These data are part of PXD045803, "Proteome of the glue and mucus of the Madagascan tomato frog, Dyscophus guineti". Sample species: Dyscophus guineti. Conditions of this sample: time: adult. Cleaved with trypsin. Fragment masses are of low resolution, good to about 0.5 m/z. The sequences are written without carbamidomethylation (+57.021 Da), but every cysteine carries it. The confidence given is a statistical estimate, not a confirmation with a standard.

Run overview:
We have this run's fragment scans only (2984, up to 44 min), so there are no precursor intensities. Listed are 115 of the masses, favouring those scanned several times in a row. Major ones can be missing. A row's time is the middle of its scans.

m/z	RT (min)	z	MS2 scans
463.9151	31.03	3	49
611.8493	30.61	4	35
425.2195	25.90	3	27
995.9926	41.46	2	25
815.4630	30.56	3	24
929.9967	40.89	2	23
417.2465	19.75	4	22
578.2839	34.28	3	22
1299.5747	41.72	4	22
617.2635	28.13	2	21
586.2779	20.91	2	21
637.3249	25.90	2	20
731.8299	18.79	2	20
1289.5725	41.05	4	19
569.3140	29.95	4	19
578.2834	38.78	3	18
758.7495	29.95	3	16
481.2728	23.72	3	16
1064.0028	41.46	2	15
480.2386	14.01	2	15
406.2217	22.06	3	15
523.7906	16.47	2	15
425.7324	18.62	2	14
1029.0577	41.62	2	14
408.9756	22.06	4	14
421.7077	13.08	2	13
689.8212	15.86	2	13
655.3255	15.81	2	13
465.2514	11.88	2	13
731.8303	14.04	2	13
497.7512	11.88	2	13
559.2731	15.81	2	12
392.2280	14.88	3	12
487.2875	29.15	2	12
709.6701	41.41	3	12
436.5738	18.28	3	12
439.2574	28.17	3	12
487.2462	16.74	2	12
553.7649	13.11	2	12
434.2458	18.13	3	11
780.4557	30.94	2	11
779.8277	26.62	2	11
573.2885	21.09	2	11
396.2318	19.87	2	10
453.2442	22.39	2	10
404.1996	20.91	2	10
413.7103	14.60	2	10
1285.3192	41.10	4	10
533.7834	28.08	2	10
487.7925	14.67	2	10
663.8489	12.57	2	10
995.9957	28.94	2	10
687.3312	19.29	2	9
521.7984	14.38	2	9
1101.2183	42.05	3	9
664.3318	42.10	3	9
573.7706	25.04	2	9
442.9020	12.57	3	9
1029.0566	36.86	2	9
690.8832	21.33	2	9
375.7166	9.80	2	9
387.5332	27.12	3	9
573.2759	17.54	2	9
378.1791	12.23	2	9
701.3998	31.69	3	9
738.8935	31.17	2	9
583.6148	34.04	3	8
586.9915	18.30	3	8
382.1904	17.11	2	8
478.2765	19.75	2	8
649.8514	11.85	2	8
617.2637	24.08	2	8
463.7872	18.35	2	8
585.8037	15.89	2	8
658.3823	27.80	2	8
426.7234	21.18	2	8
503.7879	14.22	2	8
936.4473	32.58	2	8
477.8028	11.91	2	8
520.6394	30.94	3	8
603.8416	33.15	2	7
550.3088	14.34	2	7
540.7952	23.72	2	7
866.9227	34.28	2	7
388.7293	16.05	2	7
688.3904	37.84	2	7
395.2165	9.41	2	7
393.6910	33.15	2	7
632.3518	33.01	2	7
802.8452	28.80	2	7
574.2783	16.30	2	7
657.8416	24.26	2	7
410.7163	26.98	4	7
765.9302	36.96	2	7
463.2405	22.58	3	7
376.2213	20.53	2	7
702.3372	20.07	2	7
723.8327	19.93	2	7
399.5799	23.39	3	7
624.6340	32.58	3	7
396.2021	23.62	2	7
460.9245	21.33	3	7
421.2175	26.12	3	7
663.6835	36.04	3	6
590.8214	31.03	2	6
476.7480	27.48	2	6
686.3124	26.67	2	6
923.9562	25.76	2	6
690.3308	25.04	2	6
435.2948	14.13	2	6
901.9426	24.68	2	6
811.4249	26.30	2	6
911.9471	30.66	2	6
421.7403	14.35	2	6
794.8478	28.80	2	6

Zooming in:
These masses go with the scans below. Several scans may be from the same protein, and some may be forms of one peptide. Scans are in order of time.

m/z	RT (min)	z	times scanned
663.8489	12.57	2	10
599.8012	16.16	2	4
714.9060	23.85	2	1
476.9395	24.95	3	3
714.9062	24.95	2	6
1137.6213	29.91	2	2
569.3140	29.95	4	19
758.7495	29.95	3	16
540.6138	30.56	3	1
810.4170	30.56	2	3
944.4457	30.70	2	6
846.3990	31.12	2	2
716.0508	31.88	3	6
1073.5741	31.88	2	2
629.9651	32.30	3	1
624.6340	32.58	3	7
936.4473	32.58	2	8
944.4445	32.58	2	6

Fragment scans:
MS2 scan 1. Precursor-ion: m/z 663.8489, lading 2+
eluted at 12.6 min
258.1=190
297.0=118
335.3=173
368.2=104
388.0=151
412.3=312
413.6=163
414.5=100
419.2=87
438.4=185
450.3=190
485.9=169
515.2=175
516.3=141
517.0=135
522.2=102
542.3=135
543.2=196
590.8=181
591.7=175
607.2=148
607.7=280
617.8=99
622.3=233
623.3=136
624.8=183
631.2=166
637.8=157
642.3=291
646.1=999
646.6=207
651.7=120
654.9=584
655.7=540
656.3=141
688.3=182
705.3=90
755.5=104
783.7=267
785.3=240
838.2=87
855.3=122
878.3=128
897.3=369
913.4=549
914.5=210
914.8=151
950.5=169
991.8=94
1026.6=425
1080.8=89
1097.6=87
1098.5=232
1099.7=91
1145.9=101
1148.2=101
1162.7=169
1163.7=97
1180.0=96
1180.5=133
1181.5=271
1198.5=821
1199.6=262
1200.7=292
Peptide matches:
* KTAIQYTSGTEK (secure)
From: PRIT domain-containing protein (A0AAU7BBB6, Dyscophus guineti)
Assigned peaks: 622.3 is y6; 785.3 is y7; 913.4 is y8; 1026.6 is y9; 1097.6 is y10; 1198.5 is y11; 542.3 is b5; 705.3 is b6; 950.5 is b9; 1180.5 is b11; 688.3 is b6-NH3; 1162.7 is b11-H2O; 654.9 is prec-H2O^2+; 914.5 is y8 iso1; 1163.7 is b11-H2O iso1; 1199.6 is y11 iso1

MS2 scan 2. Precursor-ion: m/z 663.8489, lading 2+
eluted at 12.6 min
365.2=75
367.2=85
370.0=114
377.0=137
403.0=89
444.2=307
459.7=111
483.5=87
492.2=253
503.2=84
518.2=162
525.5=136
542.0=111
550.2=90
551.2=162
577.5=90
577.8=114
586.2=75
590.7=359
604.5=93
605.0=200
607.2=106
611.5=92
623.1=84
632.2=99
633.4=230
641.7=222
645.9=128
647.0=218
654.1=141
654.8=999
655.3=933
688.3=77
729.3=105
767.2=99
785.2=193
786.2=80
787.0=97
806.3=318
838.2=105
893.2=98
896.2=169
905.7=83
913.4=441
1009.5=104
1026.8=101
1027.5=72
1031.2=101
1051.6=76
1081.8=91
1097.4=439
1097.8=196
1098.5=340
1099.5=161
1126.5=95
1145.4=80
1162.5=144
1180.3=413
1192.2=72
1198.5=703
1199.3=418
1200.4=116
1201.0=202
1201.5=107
Same precursor as scan 1 and at about the same time. Recurring here: that scan's b5, b11, y7, y8, y10 and y11.
Peptide matches:
* KTAIQYTSGTEK (secure)
From: PRIT domain-containing protein (A0AAU7BBB6, Dyscophus guineti)
Assigned peaks: 377.0 is y3; 785.2 is y7; 913.4 is y8; 1097.4 is y10; 1198.5 is y11; 542.0 is b5; 806.3 is b7; 893.2 is b8; 1051.6 is b10; 1180.3 is b11; 503.2 is y5-H2O; 896.2 is y8-NH3; 688.3 is b6-NH3; 1162.5 is b11-H2O; 590.7 is b11^2+ or y11-H2O^2+; 654.8 is prec-H2O^2+; 786.2 is y7 iso1; 1199.3 is y11 iso1

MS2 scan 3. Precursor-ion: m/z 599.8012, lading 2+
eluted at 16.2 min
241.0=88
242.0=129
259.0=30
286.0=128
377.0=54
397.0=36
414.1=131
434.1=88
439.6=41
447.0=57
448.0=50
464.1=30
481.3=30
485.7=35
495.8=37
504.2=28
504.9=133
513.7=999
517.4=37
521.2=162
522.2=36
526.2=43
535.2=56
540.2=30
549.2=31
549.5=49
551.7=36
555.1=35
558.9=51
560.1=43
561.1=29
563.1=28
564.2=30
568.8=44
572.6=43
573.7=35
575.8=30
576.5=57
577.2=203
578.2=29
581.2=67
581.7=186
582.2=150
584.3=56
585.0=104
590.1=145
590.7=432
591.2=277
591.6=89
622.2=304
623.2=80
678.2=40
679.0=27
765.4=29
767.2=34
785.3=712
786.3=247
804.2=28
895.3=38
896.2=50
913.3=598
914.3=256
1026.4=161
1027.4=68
Compared with scan 1, the neutral mass is about 128.10 Da lighter. Shared peaks include scan 1's y6, y7, y8 and y9. Moved by the same mass: scan 1's b5 to 414.1 (b4 here), b6 to 577.2 (b5 here).
Peptide matches:
* TAIQYTSGTEK (secure)
From: PRIT domain-containing protein (A0AAU7BBB6, Dyscophus guineti)
Assigned peaks: 377.0 is y3; 434.1 is y4; 521.2 is y5; 622.2 is y6; 785.3 is y7; 913.3 is y8; 1026.4 is y9; 513.7 is y9^2+; 286.0 is b3; 414.1 is b4; 577.2 is b5; 678.2 is b6; 765.4 is b7; 259.0 is y2-NH3; 504.2 is y5-NH3; 767.2 is y7-H2O; 504.9 is y9-H2O^2+; 590.7 is prec-H2O^2+; 522.2 is y5 iso1; 578.2 is b5 iso1; 623.2 is y6 iso1; 786.3 is y7 iso1; 914.3 is y8 iso1; 1027.4 is y9 iso1

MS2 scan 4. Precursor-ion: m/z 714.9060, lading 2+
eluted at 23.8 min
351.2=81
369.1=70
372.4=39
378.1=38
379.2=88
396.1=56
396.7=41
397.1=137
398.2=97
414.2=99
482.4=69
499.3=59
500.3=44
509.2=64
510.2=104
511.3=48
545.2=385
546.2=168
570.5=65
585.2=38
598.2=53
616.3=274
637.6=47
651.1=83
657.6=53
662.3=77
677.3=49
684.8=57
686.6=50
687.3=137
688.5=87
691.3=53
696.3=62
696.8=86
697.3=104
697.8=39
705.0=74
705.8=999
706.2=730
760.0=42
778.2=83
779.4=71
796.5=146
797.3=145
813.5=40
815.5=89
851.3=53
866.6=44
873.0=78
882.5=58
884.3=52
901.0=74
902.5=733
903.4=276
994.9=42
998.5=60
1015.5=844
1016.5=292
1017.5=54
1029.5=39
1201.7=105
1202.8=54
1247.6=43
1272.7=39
Peptide matches:
* QVSVISQAAPTTVK (secure)
From: PRIT domain-containing protein (A0AAU7BBB6, Dyscophus guineti)
Assigned peaks: 545.2 is y5; 616.3 is y6; 687.3 is y7; 815.5 is y8; 902.5 is y9; 1015.5 is y10; 1201.7 is y12; 651.1 is y13^2+; 414.2 is b4; 813.5 is b8; 998.5 is y10-NH3; 396.1 is b4-H2O; 397.1 is b4-NH3; 509.2 is b5-H2O; 510.2 is b5-NH3; 796.5 is b8-NH3; 705.8 is prec-H2O^2+; 511.3 is b5-NH3 iso1; 546.2 is y5 iso1; 903.4 is y9 iso1; 1016.5 is y10 iso1; 1202.8 is y12 iso1

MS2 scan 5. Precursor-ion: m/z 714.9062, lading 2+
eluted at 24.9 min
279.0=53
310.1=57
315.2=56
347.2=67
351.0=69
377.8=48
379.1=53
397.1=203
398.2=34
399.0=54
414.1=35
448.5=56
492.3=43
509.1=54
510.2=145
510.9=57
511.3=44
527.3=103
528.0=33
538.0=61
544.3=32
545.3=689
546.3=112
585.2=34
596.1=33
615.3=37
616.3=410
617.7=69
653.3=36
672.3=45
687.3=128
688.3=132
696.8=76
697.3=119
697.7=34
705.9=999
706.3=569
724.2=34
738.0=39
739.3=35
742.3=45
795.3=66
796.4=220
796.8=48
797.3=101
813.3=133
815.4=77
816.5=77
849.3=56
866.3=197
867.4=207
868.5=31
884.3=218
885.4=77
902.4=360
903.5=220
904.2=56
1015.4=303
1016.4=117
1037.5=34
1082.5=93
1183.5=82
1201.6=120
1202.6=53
Same precursor as scan 4. Shared peaks include scan 4's b8, y5, y6, y7, y8, y9, y10 and y12.
Peptide matches:
* QVSVISQAAPTTVK (secure)
From: PRIT domain-containing protein (A0AAU7BBB6, Dyscophus guineti)
Assigned peaks: 347.2 is y3; 545.3 is y5; 616.3 is y6; 687.3 is y7; 815.4 is y8; 902.4 is y9; 1015.4 is y10; 1201.6 is y12; 315.2 is b3; 414.1 is b4; 527.3 is b5; 742.3 is b7; 813.3 is b8; 884.3 is b9; 1082.5 is b11; 1183.5 is b12; 397.1 is b4-NH3; 510.2 is b5-NH3; 795.3 is b8-H2O; 796.4 is b8-NH3; 867.4 is b9-NH3; 705.9 is prec-H2O^2+; 398.2 is b4-NH3 iso1; 546.3 is y5 iso1; 868.5 is b9-NH3 iso1; 903.5 is y9 iso1; 1016.4 is y10 iso1; 1202.6 is y12 iso1

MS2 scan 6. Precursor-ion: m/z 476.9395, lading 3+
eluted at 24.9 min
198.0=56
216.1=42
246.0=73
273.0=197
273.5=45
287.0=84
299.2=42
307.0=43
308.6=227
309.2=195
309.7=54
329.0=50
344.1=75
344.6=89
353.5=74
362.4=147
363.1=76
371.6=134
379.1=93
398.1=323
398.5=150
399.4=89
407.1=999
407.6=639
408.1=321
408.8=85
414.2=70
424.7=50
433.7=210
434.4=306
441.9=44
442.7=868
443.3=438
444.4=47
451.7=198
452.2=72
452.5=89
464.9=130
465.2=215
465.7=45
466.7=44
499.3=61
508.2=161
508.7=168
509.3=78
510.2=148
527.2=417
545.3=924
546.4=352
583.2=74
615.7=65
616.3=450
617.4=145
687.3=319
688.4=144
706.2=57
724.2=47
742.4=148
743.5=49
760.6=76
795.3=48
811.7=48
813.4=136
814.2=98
The same neutral mass as scan 4, in a different charge state. The peaks in common include scan 4's b4, b8, y5, y6 and y7.
Peptide matches:
* QVSVISQAAPTTVK (secure)
From: PRIT domain-containing protein (A0AAU7BBB6, Dyscophus guineti)
Assigned peaks: 545.3 is y5; 616.3 is y6; 687.3 is y7; 344.6 is y7^2+; 451.7 is y9^2+; 508.7 is y10^2+; 414.2 is b4; 527.2 is b5; 742.4 is b7; 371.6 is b7^2+; 813.4 is b8; 407.1 is b8^2+; 442.7 is b9^2+; 510.2 is b5-NH3; 398.1 is b8-H2O^2+; 433.7 is b9-H2O^2+; 583.2 is b12-H2O^2+; 546.4 is y5 iso1; 617.4 is y6 iso1; 688.4 is y7 iso1; 743.5 is b7 iso1

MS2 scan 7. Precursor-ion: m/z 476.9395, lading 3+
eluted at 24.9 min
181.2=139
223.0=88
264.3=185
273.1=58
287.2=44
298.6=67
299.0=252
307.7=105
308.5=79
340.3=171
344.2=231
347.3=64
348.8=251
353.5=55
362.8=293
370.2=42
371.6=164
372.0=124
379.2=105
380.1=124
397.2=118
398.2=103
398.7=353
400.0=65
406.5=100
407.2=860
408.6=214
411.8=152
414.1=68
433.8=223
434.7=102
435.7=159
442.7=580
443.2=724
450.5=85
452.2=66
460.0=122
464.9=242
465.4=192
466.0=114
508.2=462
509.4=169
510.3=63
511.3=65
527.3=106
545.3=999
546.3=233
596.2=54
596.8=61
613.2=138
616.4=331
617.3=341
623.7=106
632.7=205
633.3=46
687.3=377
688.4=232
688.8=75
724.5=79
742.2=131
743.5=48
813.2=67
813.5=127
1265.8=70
The same precursor as scan 6 and at about the same time. Shared peaks include scan 6's b8, b8^2+, y5, y6, y7, y7^2+, y9^2+ and y10^2+.
Peptide matches:
* QVSVISQAAPTTVK (secure)
From: PRIT domain-containing protein (A0AAU7BBB6, Dyscophus guineti)
Assigned peaks: 347.3 is y3; 545.3 is y5; 273.1 is y5^2+; 616.4 is y6; 687.3 is y7; 344.2 is y7^2+; 408.6 is y8^2+; 452.2 is y9^2+; 508.2 is y10^2+; 414.1 is b4; 527.3 is b5; 742.2 is b7; 371.6 is b7^2+; 813.5 is b8; 407.2 is b8^2+; 443.2 is b9^2+; 397.2 is b4-NH3; 596.2 is b6-H2O; 724.5 is b7-H2O; 362.8 is b7-H2O^2+; 433.8 is b9-H2O^2+; 1265.8 is b13-NH3; 287.2 is a3; 264.3 is b5^2+ or y5-H2O^2+; 546.3 is y5 iso1

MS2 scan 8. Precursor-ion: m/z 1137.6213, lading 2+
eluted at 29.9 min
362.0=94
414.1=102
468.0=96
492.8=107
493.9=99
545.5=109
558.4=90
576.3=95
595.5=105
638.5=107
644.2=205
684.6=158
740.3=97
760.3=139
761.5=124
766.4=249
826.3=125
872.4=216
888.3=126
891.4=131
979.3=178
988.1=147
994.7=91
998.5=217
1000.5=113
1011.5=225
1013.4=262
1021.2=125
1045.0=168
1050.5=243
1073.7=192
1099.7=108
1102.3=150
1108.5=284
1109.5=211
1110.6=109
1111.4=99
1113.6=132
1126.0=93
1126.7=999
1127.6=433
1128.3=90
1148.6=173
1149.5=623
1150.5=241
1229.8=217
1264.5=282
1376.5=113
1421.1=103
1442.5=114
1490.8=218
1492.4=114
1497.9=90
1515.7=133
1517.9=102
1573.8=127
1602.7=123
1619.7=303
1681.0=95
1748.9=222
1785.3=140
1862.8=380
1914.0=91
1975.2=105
Peptide matches:
* KGDIIKENLDPYQAITIQSK (secure)
From: PRIT domain-containing protein (A0AAU7BBB6, Dyscophus guineti)
Assigned peaks: 576.3 is y5; 760.3 is y7; 1148.6 is y10; 1490.8 is y13; 1619.7 is y14; 1045.0 is y18^2+; 1073.7 is y19^2+; 414.1 is b4; 1011.5 is b9; 1126.7 is b10; 1021.2 is b18^2+; 558.4 is y5-H2O; 638.5 is b6-NH3; 766.4 is b7-H2O; 994.7 is b9-NH3; 1127.6 is b10 iso1

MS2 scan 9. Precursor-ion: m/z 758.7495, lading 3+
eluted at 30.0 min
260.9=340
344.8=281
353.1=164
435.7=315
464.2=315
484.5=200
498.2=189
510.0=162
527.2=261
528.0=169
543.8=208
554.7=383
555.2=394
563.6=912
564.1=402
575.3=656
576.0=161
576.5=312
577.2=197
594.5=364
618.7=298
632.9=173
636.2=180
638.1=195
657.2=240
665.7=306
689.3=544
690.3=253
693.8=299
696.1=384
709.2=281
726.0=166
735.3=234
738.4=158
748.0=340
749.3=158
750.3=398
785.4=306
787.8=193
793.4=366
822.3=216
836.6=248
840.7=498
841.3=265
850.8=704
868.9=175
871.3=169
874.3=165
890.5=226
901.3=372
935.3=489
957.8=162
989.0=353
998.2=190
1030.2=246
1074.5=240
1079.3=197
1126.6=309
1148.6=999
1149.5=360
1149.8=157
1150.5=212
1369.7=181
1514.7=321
The same neutral mass as scan 8, at another charge and at about the same time. Shared peaks include scan 8's b10, y5 and y10.
Peptide matches:
* KGDIIKENLDPYQAITIQSK (probable)
From: PRIT domain-containing protein (A0AAU7BBB6, Dyscophus guineti)
Assigned peaks: 576.0 is y5; 689.3 is y6; 1148.6 is y10; 874.3 is y15^2+; 527.2 is b5; 1126.6 is b10; 563.6 is b10^2+; 693.8 is b12^2+; 1514.7 is b13; 793.4 is b14^2+; 749.3 is b13-NH3^2+ or b13-H2O^2+; 841.3 is b15-NH3^2+ or b15-H2O^2+; 690.3 is y6 iso1; 1149.5 is y10 iso1

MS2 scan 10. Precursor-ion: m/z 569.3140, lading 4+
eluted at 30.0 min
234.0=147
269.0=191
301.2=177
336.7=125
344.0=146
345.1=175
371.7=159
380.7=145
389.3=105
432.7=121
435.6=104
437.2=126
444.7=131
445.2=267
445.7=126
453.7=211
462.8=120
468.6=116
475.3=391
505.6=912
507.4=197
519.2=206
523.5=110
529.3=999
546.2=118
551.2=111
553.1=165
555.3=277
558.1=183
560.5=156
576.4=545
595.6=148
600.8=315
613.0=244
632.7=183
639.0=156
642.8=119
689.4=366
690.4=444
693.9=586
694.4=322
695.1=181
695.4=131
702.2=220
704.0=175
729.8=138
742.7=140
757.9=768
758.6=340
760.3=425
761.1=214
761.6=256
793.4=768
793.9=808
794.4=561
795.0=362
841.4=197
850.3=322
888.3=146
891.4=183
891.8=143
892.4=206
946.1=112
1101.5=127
Same neutral mass as scan 9, at another charge and at about the same time. Shared peaks include that scan's b12^2+, b14^2+, y5 and y6.
Peptide matches:
* KGDIIKENLDPYQAITIQSK (probable)
From: PRIT domain-containing protein (A0AAU7BBB6, Dyscophus guineti)
Assigned peaks: 234.0 is y2; 475.3 is y4; 576.4 is y5; 689.4 is y6; 760.3 is y7; 380.7 is y7^2+; 888.3 is y8; 444.7 is y8^2+; 301.2 is b3; 693.9 is b12^2+; 757.9 is b13^2+; 793.9 is b14^2+; 529.3 is b14^3+; 850.3 is b15^2+; 600.8 is b16^3+; 345.1 is y3-NH3 or y6^2+; 761.1 is y7 iso1

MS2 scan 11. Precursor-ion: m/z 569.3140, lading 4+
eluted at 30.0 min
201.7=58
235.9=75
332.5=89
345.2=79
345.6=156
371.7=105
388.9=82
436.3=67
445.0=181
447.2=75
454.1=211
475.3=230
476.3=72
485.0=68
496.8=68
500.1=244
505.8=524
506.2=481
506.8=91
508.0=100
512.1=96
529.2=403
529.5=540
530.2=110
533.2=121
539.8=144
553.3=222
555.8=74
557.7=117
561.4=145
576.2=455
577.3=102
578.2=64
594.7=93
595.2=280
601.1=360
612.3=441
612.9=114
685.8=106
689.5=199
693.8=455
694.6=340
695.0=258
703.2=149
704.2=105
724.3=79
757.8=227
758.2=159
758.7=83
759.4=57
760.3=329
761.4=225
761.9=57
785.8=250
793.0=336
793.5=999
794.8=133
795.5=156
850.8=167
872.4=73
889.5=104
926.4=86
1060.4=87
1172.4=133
The same precursor as scan 10 and at about the same time. Recurring here: that scan's b12^2+, b13^2+, b14^2+, b14^3+, y4, y5, y6 and y7.
Peptide matches:
* KGDIIKENLDPYQAITIQSK (probable)
From: PRIT domain-containing protein (A0AAU7BBB6, Dyscophus guineti)
Assigned peaks: 475.3 is y4; 576.2 is y5; 689.5 is y6; 760.3 is y7; 506.2 is b9^2+; 612.3 is b11^2+; 693.8 is b12^2+; 757.8 is b13^2+; 505.8 is b13^3+; 793.5 is b14^2+; 529.5 is b14^3+; 476.3 is y4 iso1; 577.3 is y5 iso1

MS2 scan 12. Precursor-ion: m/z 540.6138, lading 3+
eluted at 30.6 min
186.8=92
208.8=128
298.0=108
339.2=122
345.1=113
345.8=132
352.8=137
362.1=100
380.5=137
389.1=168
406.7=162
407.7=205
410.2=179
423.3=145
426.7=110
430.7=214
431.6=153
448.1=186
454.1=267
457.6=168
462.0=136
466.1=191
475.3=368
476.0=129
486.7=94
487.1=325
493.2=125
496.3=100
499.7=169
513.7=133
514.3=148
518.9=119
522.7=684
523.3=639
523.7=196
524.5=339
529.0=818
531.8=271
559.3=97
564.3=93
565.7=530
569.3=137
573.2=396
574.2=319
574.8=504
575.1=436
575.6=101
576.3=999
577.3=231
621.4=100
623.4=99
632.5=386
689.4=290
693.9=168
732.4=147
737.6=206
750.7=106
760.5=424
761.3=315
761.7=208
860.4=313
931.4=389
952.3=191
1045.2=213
Relative to scan 9, the neutral mass is about 654.41 Da lighter. Shared peaks include scan 9's y5 and y6. Shifted by that mass, divided by the ion's charge: scan 9's b13 to 860.4 (b7 here), b14^2+ to 466.1 (b8^2+ here).
Peptide matches:
* ENLDPYQAITIQSK (secure)
From: PRIT domain-containing protein (A0AAU7BBB6, Dyscophus guineti)
Assigned peaks: 362.1 is y3; 475.3 is y4; 576.3 is y5; 689.4 is y6; 760.5 is y7; 574.8 is y10^2+; 632.5 is y11^2+; 569.3 is b5; 732.4 is b6; 860.4 is b7; 430.7 is b7^2+; 931.4 is b8; 466.1 is b8^2+; 522.7 is b9^2+; 573.2 is b10^2+; 693.9 is b12^2+; 559.3 is y5-NH3; 339.2 is b3-H2O; 564.3 is b10-H2O^2+; 345.1 is y3-NH3 or y6^2+; 577.3 is y5 iso1

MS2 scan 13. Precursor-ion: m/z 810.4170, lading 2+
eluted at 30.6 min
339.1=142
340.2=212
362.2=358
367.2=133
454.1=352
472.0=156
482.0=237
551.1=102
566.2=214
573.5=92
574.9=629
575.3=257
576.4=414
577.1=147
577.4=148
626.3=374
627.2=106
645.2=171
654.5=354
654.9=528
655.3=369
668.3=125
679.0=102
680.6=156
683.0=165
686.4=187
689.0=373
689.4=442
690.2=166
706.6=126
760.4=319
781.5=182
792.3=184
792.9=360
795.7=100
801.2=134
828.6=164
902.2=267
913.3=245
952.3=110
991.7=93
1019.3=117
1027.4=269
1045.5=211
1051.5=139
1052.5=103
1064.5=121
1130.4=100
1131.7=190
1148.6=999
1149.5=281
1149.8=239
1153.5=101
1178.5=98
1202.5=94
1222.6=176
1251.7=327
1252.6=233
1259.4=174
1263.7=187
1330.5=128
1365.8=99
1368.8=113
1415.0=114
The same neutral mass as scan 12, at another charge and at about the same time. Shared peaks include scan 12's y3, y5, y6, y7 and y10^2+.
Peptide matches:
* ENLDPYQAITIQSK (secure)
From: PRIT domain-containing protein (A0AAU7BBB6, Dyscophus guineti)
Assigned peaks: 362.2 is y3; 576.4 is y5; 689.4 is y6; 760.4 is y7; 1051.5 is y9; 1148.6 is y10; 574.9 is y10^2+; 1263.7 is y11; 689.0 is y12^2+; 339.1 is b3-H2O; 340.2 is b3-NH3; 454.1 is b4-H2O; 1027.4 is b9-NH3; 1052.5 is y9 iso1; 1149.5 is y10 iso1

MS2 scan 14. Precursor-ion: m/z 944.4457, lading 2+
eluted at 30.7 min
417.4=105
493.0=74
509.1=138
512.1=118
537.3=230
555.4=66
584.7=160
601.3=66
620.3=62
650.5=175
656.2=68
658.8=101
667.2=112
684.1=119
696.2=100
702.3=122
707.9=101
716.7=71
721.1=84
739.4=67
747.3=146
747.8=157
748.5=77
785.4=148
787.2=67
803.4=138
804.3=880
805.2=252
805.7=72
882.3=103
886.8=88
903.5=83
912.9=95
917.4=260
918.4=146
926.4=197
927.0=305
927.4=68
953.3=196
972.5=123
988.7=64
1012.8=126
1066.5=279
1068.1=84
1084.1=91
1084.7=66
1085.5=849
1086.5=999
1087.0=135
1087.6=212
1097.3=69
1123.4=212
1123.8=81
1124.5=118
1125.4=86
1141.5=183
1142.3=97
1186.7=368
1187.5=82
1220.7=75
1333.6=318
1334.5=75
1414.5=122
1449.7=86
Peptide matches:
* EYYVM(+15.99)TPALGPPNEYK (secure)
From: PRIT domain-containing protein (A0AAU7BBB6, Dyscophus guineti)
Assigned peaks: 747.3 is y6; 804.3 is y7; 917.4 is y8; 988.7 is y9; 1085.5 is y10; 1186.7 is y11; 1333.6 is y12; 716.7 is y13^2+; 555.4 is b4; 702.3 is b5; 803.4 is b6; 1084.7 is b9; 1141.5 is b10; 1449.7 is b13; 537.3 is b4-H2O; 785.4 is b6-H2O; 882.3 is b7-H2O; 953.3 is b8-H2O; 1066.5 is b9-H2O; 1123.4 is b10-H2O; 1220.7 is b11-H2O; 805.2 is y7 iso1; 918.4 is y8 iso1; 1142.3 is b10 iso1; 1187.5 is y11 iso1; 1334.5 is y12 iso1

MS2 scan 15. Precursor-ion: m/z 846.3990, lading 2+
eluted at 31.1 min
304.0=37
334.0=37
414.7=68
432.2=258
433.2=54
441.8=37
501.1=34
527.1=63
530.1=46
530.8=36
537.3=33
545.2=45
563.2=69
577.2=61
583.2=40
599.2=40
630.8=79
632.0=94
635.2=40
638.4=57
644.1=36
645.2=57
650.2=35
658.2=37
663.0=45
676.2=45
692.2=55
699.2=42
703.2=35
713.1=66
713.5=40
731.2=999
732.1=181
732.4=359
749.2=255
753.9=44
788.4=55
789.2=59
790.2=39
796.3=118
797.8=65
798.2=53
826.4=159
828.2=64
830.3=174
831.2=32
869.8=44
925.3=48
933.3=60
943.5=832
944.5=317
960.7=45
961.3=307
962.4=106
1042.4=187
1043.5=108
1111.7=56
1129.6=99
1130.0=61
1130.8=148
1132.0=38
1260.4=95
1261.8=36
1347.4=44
Peptide matches:
* GDSGDMSVVLPSDSLGR (probable)
From: PRIT domain-containing protein (A0AAU7BBB6, Dyscophus guineti)
Assigned peaks: 731.2 is y7; 943.5 is y9; 1042.4 is y10; 1129.6 is y11; 563.2 is b6; 650.2 is b7; 749.2 is b8; 961.3 is b10; 1260.4 is b13; 1347.4 is b14; 826.4 is y8-H2O; 1111.7 is y11-H2O; 545.2 is b6-H2O; 632.0 is b7-H2O; 830.3 is b9-H2O; 933.3 is a10; 432.2 is y4 or b5; 732.1 is y7 iso1; 831.2 is b9-H2O iso1; 944.5 is y9 iso1; 962.4 is b10 iso1; 1043.5 is y10 iso1

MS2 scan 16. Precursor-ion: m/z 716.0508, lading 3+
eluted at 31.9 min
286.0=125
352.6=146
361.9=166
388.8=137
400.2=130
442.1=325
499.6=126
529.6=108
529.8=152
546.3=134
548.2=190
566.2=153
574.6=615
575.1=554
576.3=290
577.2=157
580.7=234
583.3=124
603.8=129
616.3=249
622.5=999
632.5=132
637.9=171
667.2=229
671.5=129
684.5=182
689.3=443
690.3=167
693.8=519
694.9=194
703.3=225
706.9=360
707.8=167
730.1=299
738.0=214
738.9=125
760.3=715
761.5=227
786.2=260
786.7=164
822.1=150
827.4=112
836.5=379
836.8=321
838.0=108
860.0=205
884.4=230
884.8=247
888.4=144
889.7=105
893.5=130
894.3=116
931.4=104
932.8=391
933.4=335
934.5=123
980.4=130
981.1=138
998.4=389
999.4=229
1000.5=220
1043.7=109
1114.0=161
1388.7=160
Compared with scan 9, this peptide measures about 128.10 Da lighter. The peaks in common include scan 9's y6. Shifted by that mass, divided by the ion's charge: that scan's b10 to 998.4 (b9 here), b10^2+ to 499.6 (b9^2+ here).
Peptide matches:
* GDIIKENLDPYQAITIQSK (secure)
From: PRIT domain-containing protein (A0AAU7BBB6, Dyscophus guineti)
Assigned peaks: 361.9 is y3; 689.3 is y6; 760.3 is y7; 888.4 is y8; 574.6 is y10^2+; 632.5 is y11^2+; 931.4 is y16^2+; 286.0 is b3; 442.1 is b8^2+; 998.4 is b9; 499.6 is b9^2+; 548.2 is b10^2+; 693.8 is b12^2+; 786.2 is b14^2+; 836.5 is b15^2+; 980.4 is b9-H2O; 827.4 is b15-H2O^2+; 690.3 is y6 iso1; 761.5 is y7 iso1; 999.4 is b9 iso1

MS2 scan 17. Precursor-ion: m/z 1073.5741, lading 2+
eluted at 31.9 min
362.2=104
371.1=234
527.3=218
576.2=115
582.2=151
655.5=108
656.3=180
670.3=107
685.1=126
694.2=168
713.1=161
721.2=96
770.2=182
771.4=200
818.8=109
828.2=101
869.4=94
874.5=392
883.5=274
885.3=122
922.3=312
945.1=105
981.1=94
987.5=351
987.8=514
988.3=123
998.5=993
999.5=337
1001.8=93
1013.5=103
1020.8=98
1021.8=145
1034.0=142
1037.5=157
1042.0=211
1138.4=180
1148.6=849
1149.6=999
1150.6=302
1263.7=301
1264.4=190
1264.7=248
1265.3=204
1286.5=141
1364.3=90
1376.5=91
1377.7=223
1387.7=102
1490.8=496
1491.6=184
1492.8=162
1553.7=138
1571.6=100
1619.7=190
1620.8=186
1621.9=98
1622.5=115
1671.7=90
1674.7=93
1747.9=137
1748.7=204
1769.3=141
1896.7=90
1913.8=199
Relative to scan 9, this peptide measures about 128.09 Da lighter. Recurring here: that scan's y10 and y15^2+. Shifted by that mass: that scan's b10 to 998.5 (b9 here).
Peptide matches:
* GDIIKENLDPYQAITIQSK (secure)
From: PRIT domain-containing protein (A0AAU7BBB6, Dyscophus guineti)
Assigned peaks: 362.2 is y3; 1148.6 is y10; 1263.7 is y11; 1490.8 is y13; 1619.7 is y14; 1747.9 is y15; 874.5 is y15^2+; 987.8 is y17^2+; 527.3 is b5; 656.3 is b6; 883.5 is b8; 998.5 is b9; 1553.7 is b14-NH3; 371.1 is a4; 999.5 is b9 iso1; 1491.6 is y13 iso1; 1620.8 is y14 iso1

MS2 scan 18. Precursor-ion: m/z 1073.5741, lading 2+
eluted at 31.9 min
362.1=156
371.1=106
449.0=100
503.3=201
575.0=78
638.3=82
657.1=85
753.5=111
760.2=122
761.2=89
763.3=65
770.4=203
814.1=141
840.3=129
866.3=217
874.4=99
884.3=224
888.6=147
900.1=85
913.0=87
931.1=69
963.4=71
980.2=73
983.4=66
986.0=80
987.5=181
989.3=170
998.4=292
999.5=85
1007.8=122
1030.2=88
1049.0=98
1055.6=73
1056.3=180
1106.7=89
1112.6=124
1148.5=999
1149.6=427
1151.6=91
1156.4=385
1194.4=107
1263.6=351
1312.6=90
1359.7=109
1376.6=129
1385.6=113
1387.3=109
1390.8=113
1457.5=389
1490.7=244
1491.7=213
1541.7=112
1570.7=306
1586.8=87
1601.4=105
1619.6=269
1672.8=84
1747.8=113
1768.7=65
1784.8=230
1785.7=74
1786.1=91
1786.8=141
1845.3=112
The same precursor as scan 17 and at about the same time. Recurring here: scan 17's y3, y10, y11, y13, y14, y15, y15^2+ and y17^2+.
Peptide matches:
* GDIIKENLDPYQAITIQSK (secure)
From: PRIT domain-containing protein (A0AAU7BBB6, Dyscophus guineti)
Assigned peaks: 362.1 is y3; 760.2 is y7; 888.6 is y8; 1148.5 is y10; 575.0 is y10^2+; 1263.6 is y11; 1376.6 is y12; 1490.7 is y13; 1619.6 is y14; 1747.8 is y15; 874.4 is y15^2+; 931.1 is y16^2+; 987.5 is y17^2+; 770.4 is b7; 998.4 is b9; 1457.5 is b13; 1570.7 is b14; 1784.8 is b16; 1359.7 is y12-NH3; 638.3 is b6-H2O; 866.3 is b8-NH3; 371.1 is a4; 999.5 is b9 iso1; 1149.6 is y10 iso1; 1491.7 is y13 iso1; 1785.7 is b16 iso1

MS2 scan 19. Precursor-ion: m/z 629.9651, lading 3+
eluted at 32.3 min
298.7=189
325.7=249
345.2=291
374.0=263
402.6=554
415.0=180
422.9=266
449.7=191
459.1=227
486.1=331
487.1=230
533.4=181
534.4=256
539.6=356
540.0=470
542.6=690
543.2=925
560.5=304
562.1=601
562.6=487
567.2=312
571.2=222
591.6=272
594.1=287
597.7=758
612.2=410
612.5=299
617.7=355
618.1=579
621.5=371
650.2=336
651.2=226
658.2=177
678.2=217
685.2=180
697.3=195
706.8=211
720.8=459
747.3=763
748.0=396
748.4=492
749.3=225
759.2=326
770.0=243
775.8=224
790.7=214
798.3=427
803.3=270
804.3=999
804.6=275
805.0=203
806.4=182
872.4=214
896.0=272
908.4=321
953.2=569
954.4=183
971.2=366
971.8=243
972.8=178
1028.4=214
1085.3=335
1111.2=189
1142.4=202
Same neutral mass as scan 14, at another charge, but 2 min later. Shared peaks include that scan's b6, y6, y7 and y10.
Peptide matches:
* EYYVM(+15.99)TPALGPPNEYK (probable)
From: PRIT domain-containing protein (A0AAU7BBB6, Dyscophus guineti)
Assigned peaks: 650.2 is y5; 325.7 is y5^2+; 747.3 is y6; 374.0 is y6^2+; 804.3 is y7; 459.1 is y8^2+; 1085.3 is y10; 594.1 is y11^2+; 798.3 is y14^2+; 803.3 is b6; 971.2 is b8; 486.1 is b8^2+; 542.6 is b9^2+; 571.2 is b10^2+

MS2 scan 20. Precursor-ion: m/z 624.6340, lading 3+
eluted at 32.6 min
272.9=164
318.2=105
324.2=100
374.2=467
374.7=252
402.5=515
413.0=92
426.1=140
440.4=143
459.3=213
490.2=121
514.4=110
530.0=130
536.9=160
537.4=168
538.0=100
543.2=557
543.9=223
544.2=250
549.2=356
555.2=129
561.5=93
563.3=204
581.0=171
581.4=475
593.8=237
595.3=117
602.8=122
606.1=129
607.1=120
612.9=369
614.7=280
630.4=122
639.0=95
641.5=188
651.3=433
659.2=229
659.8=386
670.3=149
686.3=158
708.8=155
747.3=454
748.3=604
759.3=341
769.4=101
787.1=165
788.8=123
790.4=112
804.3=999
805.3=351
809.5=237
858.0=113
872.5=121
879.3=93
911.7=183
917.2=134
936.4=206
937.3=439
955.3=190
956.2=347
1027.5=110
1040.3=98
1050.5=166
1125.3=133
Compared with scan 19, this peptide measures about 15.99 Da lighter. Shared peaks include scan 19's y6, y6^2+, y7, y8^2+ and y11^2+. Shifted by that mass, divided by the ion's charge: that scan's b8 to 955.3, b10^2+ to 563.3, y14^2+ to 790.4.
Peptide matches:
* EYYVMTPALGPPNEYK (secure)
From: PRIT domain-containing protein (A0AAU7BBB6, Dyscophus guineti)
Assigned peaks: 747.3 is y6; 374.2 is y6^2+; 804.3 is y7; 459.3 is y8^2+; 543.2 is y10^2+; 593.8 is y11^2+; 659.8 is y12^2+; 790.4 is y14^2+; 555.2 is b4; 686.3 is b5; 955.3 is b8; 1125.3 is b10; 563.3 is b10^2+; 769.4 is b6-H2O; 651.3 is b12-H2O^2+; 805.3 is y7 iso1

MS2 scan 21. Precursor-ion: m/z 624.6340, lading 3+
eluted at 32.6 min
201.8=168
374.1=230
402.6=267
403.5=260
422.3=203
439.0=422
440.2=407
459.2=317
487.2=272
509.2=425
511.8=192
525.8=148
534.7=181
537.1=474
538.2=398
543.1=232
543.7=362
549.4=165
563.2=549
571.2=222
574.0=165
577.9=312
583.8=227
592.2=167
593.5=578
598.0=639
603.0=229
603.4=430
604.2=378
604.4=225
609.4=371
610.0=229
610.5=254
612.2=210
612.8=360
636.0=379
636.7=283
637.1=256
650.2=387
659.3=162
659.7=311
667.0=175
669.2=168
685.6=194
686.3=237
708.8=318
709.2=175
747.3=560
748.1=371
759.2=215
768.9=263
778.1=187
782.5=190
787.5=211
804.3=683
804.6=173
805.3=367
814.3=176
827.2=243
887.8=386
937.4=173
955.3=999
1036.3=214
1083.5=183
Same precursor as scan 20 and at about the same time. Shared peaks include that scan's b8, b10^2+, y6, y6^2+, y7, y8^2+, y11^2+ and y12^2+.
Peptide matches:
* EYYVMTPALGPPNEYK (secure)
From: PRIT domain-containing protein (A0AAU7BBB6, Dyscophus guineti)
Assigned peaks: 439.0 is y3; 650.2 is y5; 747.3 is y6; 374.1 is y6^2+; 804.3 is y7; 402.6 is y7^2+; 459.2 is y8^2+; 543.7 is y10^2+; 593.5 is y11^2+; 659.7 is y12^2+; 708.8 is y13^2+; 686.3 is b5; 955.3 is b8; 563.2 is b10^2+; 612.2 is b11^2+; 537.1 is b4-H2O; 525.8 is b9-H2O^2+

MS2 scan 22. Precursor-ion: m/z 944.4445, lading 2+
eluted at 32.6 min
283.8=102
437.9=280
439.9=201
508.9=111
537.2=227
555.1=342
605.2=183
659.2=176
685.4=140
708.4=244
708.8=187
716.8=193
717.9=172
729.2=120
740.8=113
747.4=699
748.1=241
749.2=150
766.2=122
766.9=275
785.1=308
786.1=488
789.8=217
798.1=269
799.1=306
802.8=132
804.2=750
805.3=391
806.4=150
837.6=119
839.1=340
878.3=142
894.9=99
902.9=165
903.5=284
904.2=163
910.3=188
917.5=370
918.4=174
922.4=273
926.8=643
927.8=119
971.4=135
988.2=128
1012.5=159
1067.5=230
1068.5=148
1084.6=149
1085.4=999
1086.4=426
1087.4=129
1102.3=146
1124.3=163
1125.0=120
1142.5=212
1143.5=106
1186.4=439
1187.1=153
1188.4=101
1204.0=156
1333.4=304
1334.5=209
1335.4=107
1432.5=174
The same neutral mass as scan 19, at another charge and at about the same time. The peaks in common include that scan's y6, y7 and y10.
Peptide matches:
* EYYVM(+15.99)TPALGPPNEYK (secure)
From: PRIT domain-containing protein (A0AAU7BBB6, Dyscophus guineti)
Assigned peaks: 747.4 is y6; 804.2 is y7; 917.5 is y8; 988.2 is y9; 1085.4 is y10; 1186.4 is y11; 1333.4 is y12; 716.8 is y13^2+; 555.1 is b4; 729.2 is y6-H2O; 437.9 is b3-H2O; 537.2 is b4-H2O; 785.1 is b6-H2O; 971.4 is b8 or y9-NH3; 1432.5 is y13 or b13-NH3; 805.3 is y7 iso1; 918.4 is y8 iso1; 1086.4 is y10 iso1; 1334.5 is y12 iso1

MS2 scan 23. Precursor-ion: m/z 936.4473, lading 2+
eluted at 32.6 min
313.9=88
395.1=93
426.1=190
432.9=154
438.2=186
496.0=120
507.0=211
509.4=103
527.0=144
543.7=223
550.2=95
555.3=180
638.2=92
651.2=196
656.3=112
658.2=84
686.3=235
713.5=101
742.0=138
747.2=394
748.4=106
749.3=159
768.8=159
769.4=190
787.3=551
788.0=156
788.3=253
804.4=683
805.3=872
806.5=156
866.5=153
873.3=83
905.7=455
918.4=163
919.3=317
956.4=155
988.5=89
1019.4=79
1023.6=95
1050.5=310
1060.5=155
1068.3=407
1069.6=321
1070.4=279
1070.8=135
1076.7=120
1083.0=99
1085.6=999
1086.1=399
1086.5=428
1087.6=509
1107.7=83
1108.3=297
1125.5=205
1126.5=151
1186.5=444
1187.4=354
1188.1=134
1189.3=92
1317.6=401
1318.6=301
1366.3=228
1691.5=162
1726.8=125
Same neutral mass as scan 20, at another charge and at about the same time. Shared peaks include that scan's b4, b5, b10, y6 and y7.
Peptide matches:
* EYYVMTPALGPPNEYK (probable)
From: PRIT domain-containing protein (A0AAU7BBB6, Dyscophus guineti)
Assigned peaks: 747.2 is y6; 804.4 is y7; 988.5 is y9; 1085.6 is y10; 1186.5 is y11; 1317.6 is y12; 555.3 is b4; 686.3 is b5; 787.3 is b6; 1125.5 is b10; 438.2 is b3-H2O; 769.4 is b6-H2O; 1050.5 is b9-H2O; 658.2 is a5; 748.4 is y6 iso1; 1126.5 is b10 iso1; 1187.4 is y11 iso1; 1318.6 is y12 iso1

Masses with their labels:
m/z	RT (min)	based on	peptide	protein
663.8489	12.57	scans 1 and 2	KTAIQYTSGTEK	PRIT domain-containing protein (A0AAU7BBB6)
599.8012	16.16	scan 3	TAIQYTSGTEK	PRIT domain-containing protein (A0AAU7BBB6)
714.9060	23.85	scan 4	QVSVISQAAPTTVK	PRIT domain-containing protein (A0AAU7BBB6)
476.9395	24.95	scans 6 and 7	QVSVISQAAPTTVK	PRIT domain-containing protein (A0AAU7BBB6)
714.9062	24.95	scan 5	QVSVISQAAPTTVK	PRIT domain-containing protein (A0AAU7BBB6)
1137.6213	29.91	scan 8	KGDIIKENLDPYQAITIQSK	PRIT domain-containing protein (A0AAU7BBB6)
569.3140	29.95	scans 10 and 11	KGDIIKENLDPYQAITIQSK	PRIT domain-containing protein (A0AAU7BBB6)
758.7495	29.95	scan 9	KGDIIKENLDPYQAITIQSK	PRIT domain-containing protein (A0AAU7BBB6)
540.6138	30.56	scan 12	ENLDPYQAITIQSK	PRIT domain-containing protein (A0AAU7BBB6)
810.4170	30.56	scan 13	ENLDPYQAITIQSK	PRIT domain-containing protein (A0AAU7BBB6)
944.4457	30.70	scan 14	EYYVM(+15.99)TPALGPPNEYK	PRIT domain-containing protein (A0AAU7BBB6)
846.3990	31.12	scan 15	GDSGDMSVVLPSDSLGR	PRIT domain-containing protein (A0AAU7BBB6)
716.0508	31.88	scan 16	GDIIKENLDPYQAITIQSK	PRIT domain-containing protein (A0AAU7BBB6)
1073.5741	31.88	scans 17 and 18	GDIIKENLDPYQAITIQSK	PRIT domain-containing protein (A0AAU7BBB6)
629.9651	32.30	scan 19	EYYVM(+15.99)TPALGPPNEYK	PRIT domain-containing protein (A0AAU7BBB6)
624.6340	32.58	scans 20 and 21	EYYVMTPALGPPNEYK	PRIT domain-containing protein (A0AAU7BBB6)
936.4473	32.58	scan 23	EYYVMTPALGPPNEYK	PRIT domain-containing protein (A0AAU7BBB6)
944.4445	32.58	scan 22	EYYVM(+15.99)TPALGPPNEYK	PRIT domain-containing protein (A0AAU7BBB6)

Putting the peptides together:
- Scans 1, 2, 3, 4, 5, 6, 7, 8, 9, 10, 11, 12, 13, 14, 15, 16, 17, 18, 19, 20, 21, 22 and 23: 8 peptides of PRIT domain-containing protein (A0AAU7BBB6, Dyscophus guineti). These scans cover residues 185-231, 247-266 and 333-344 of its 3243 residues.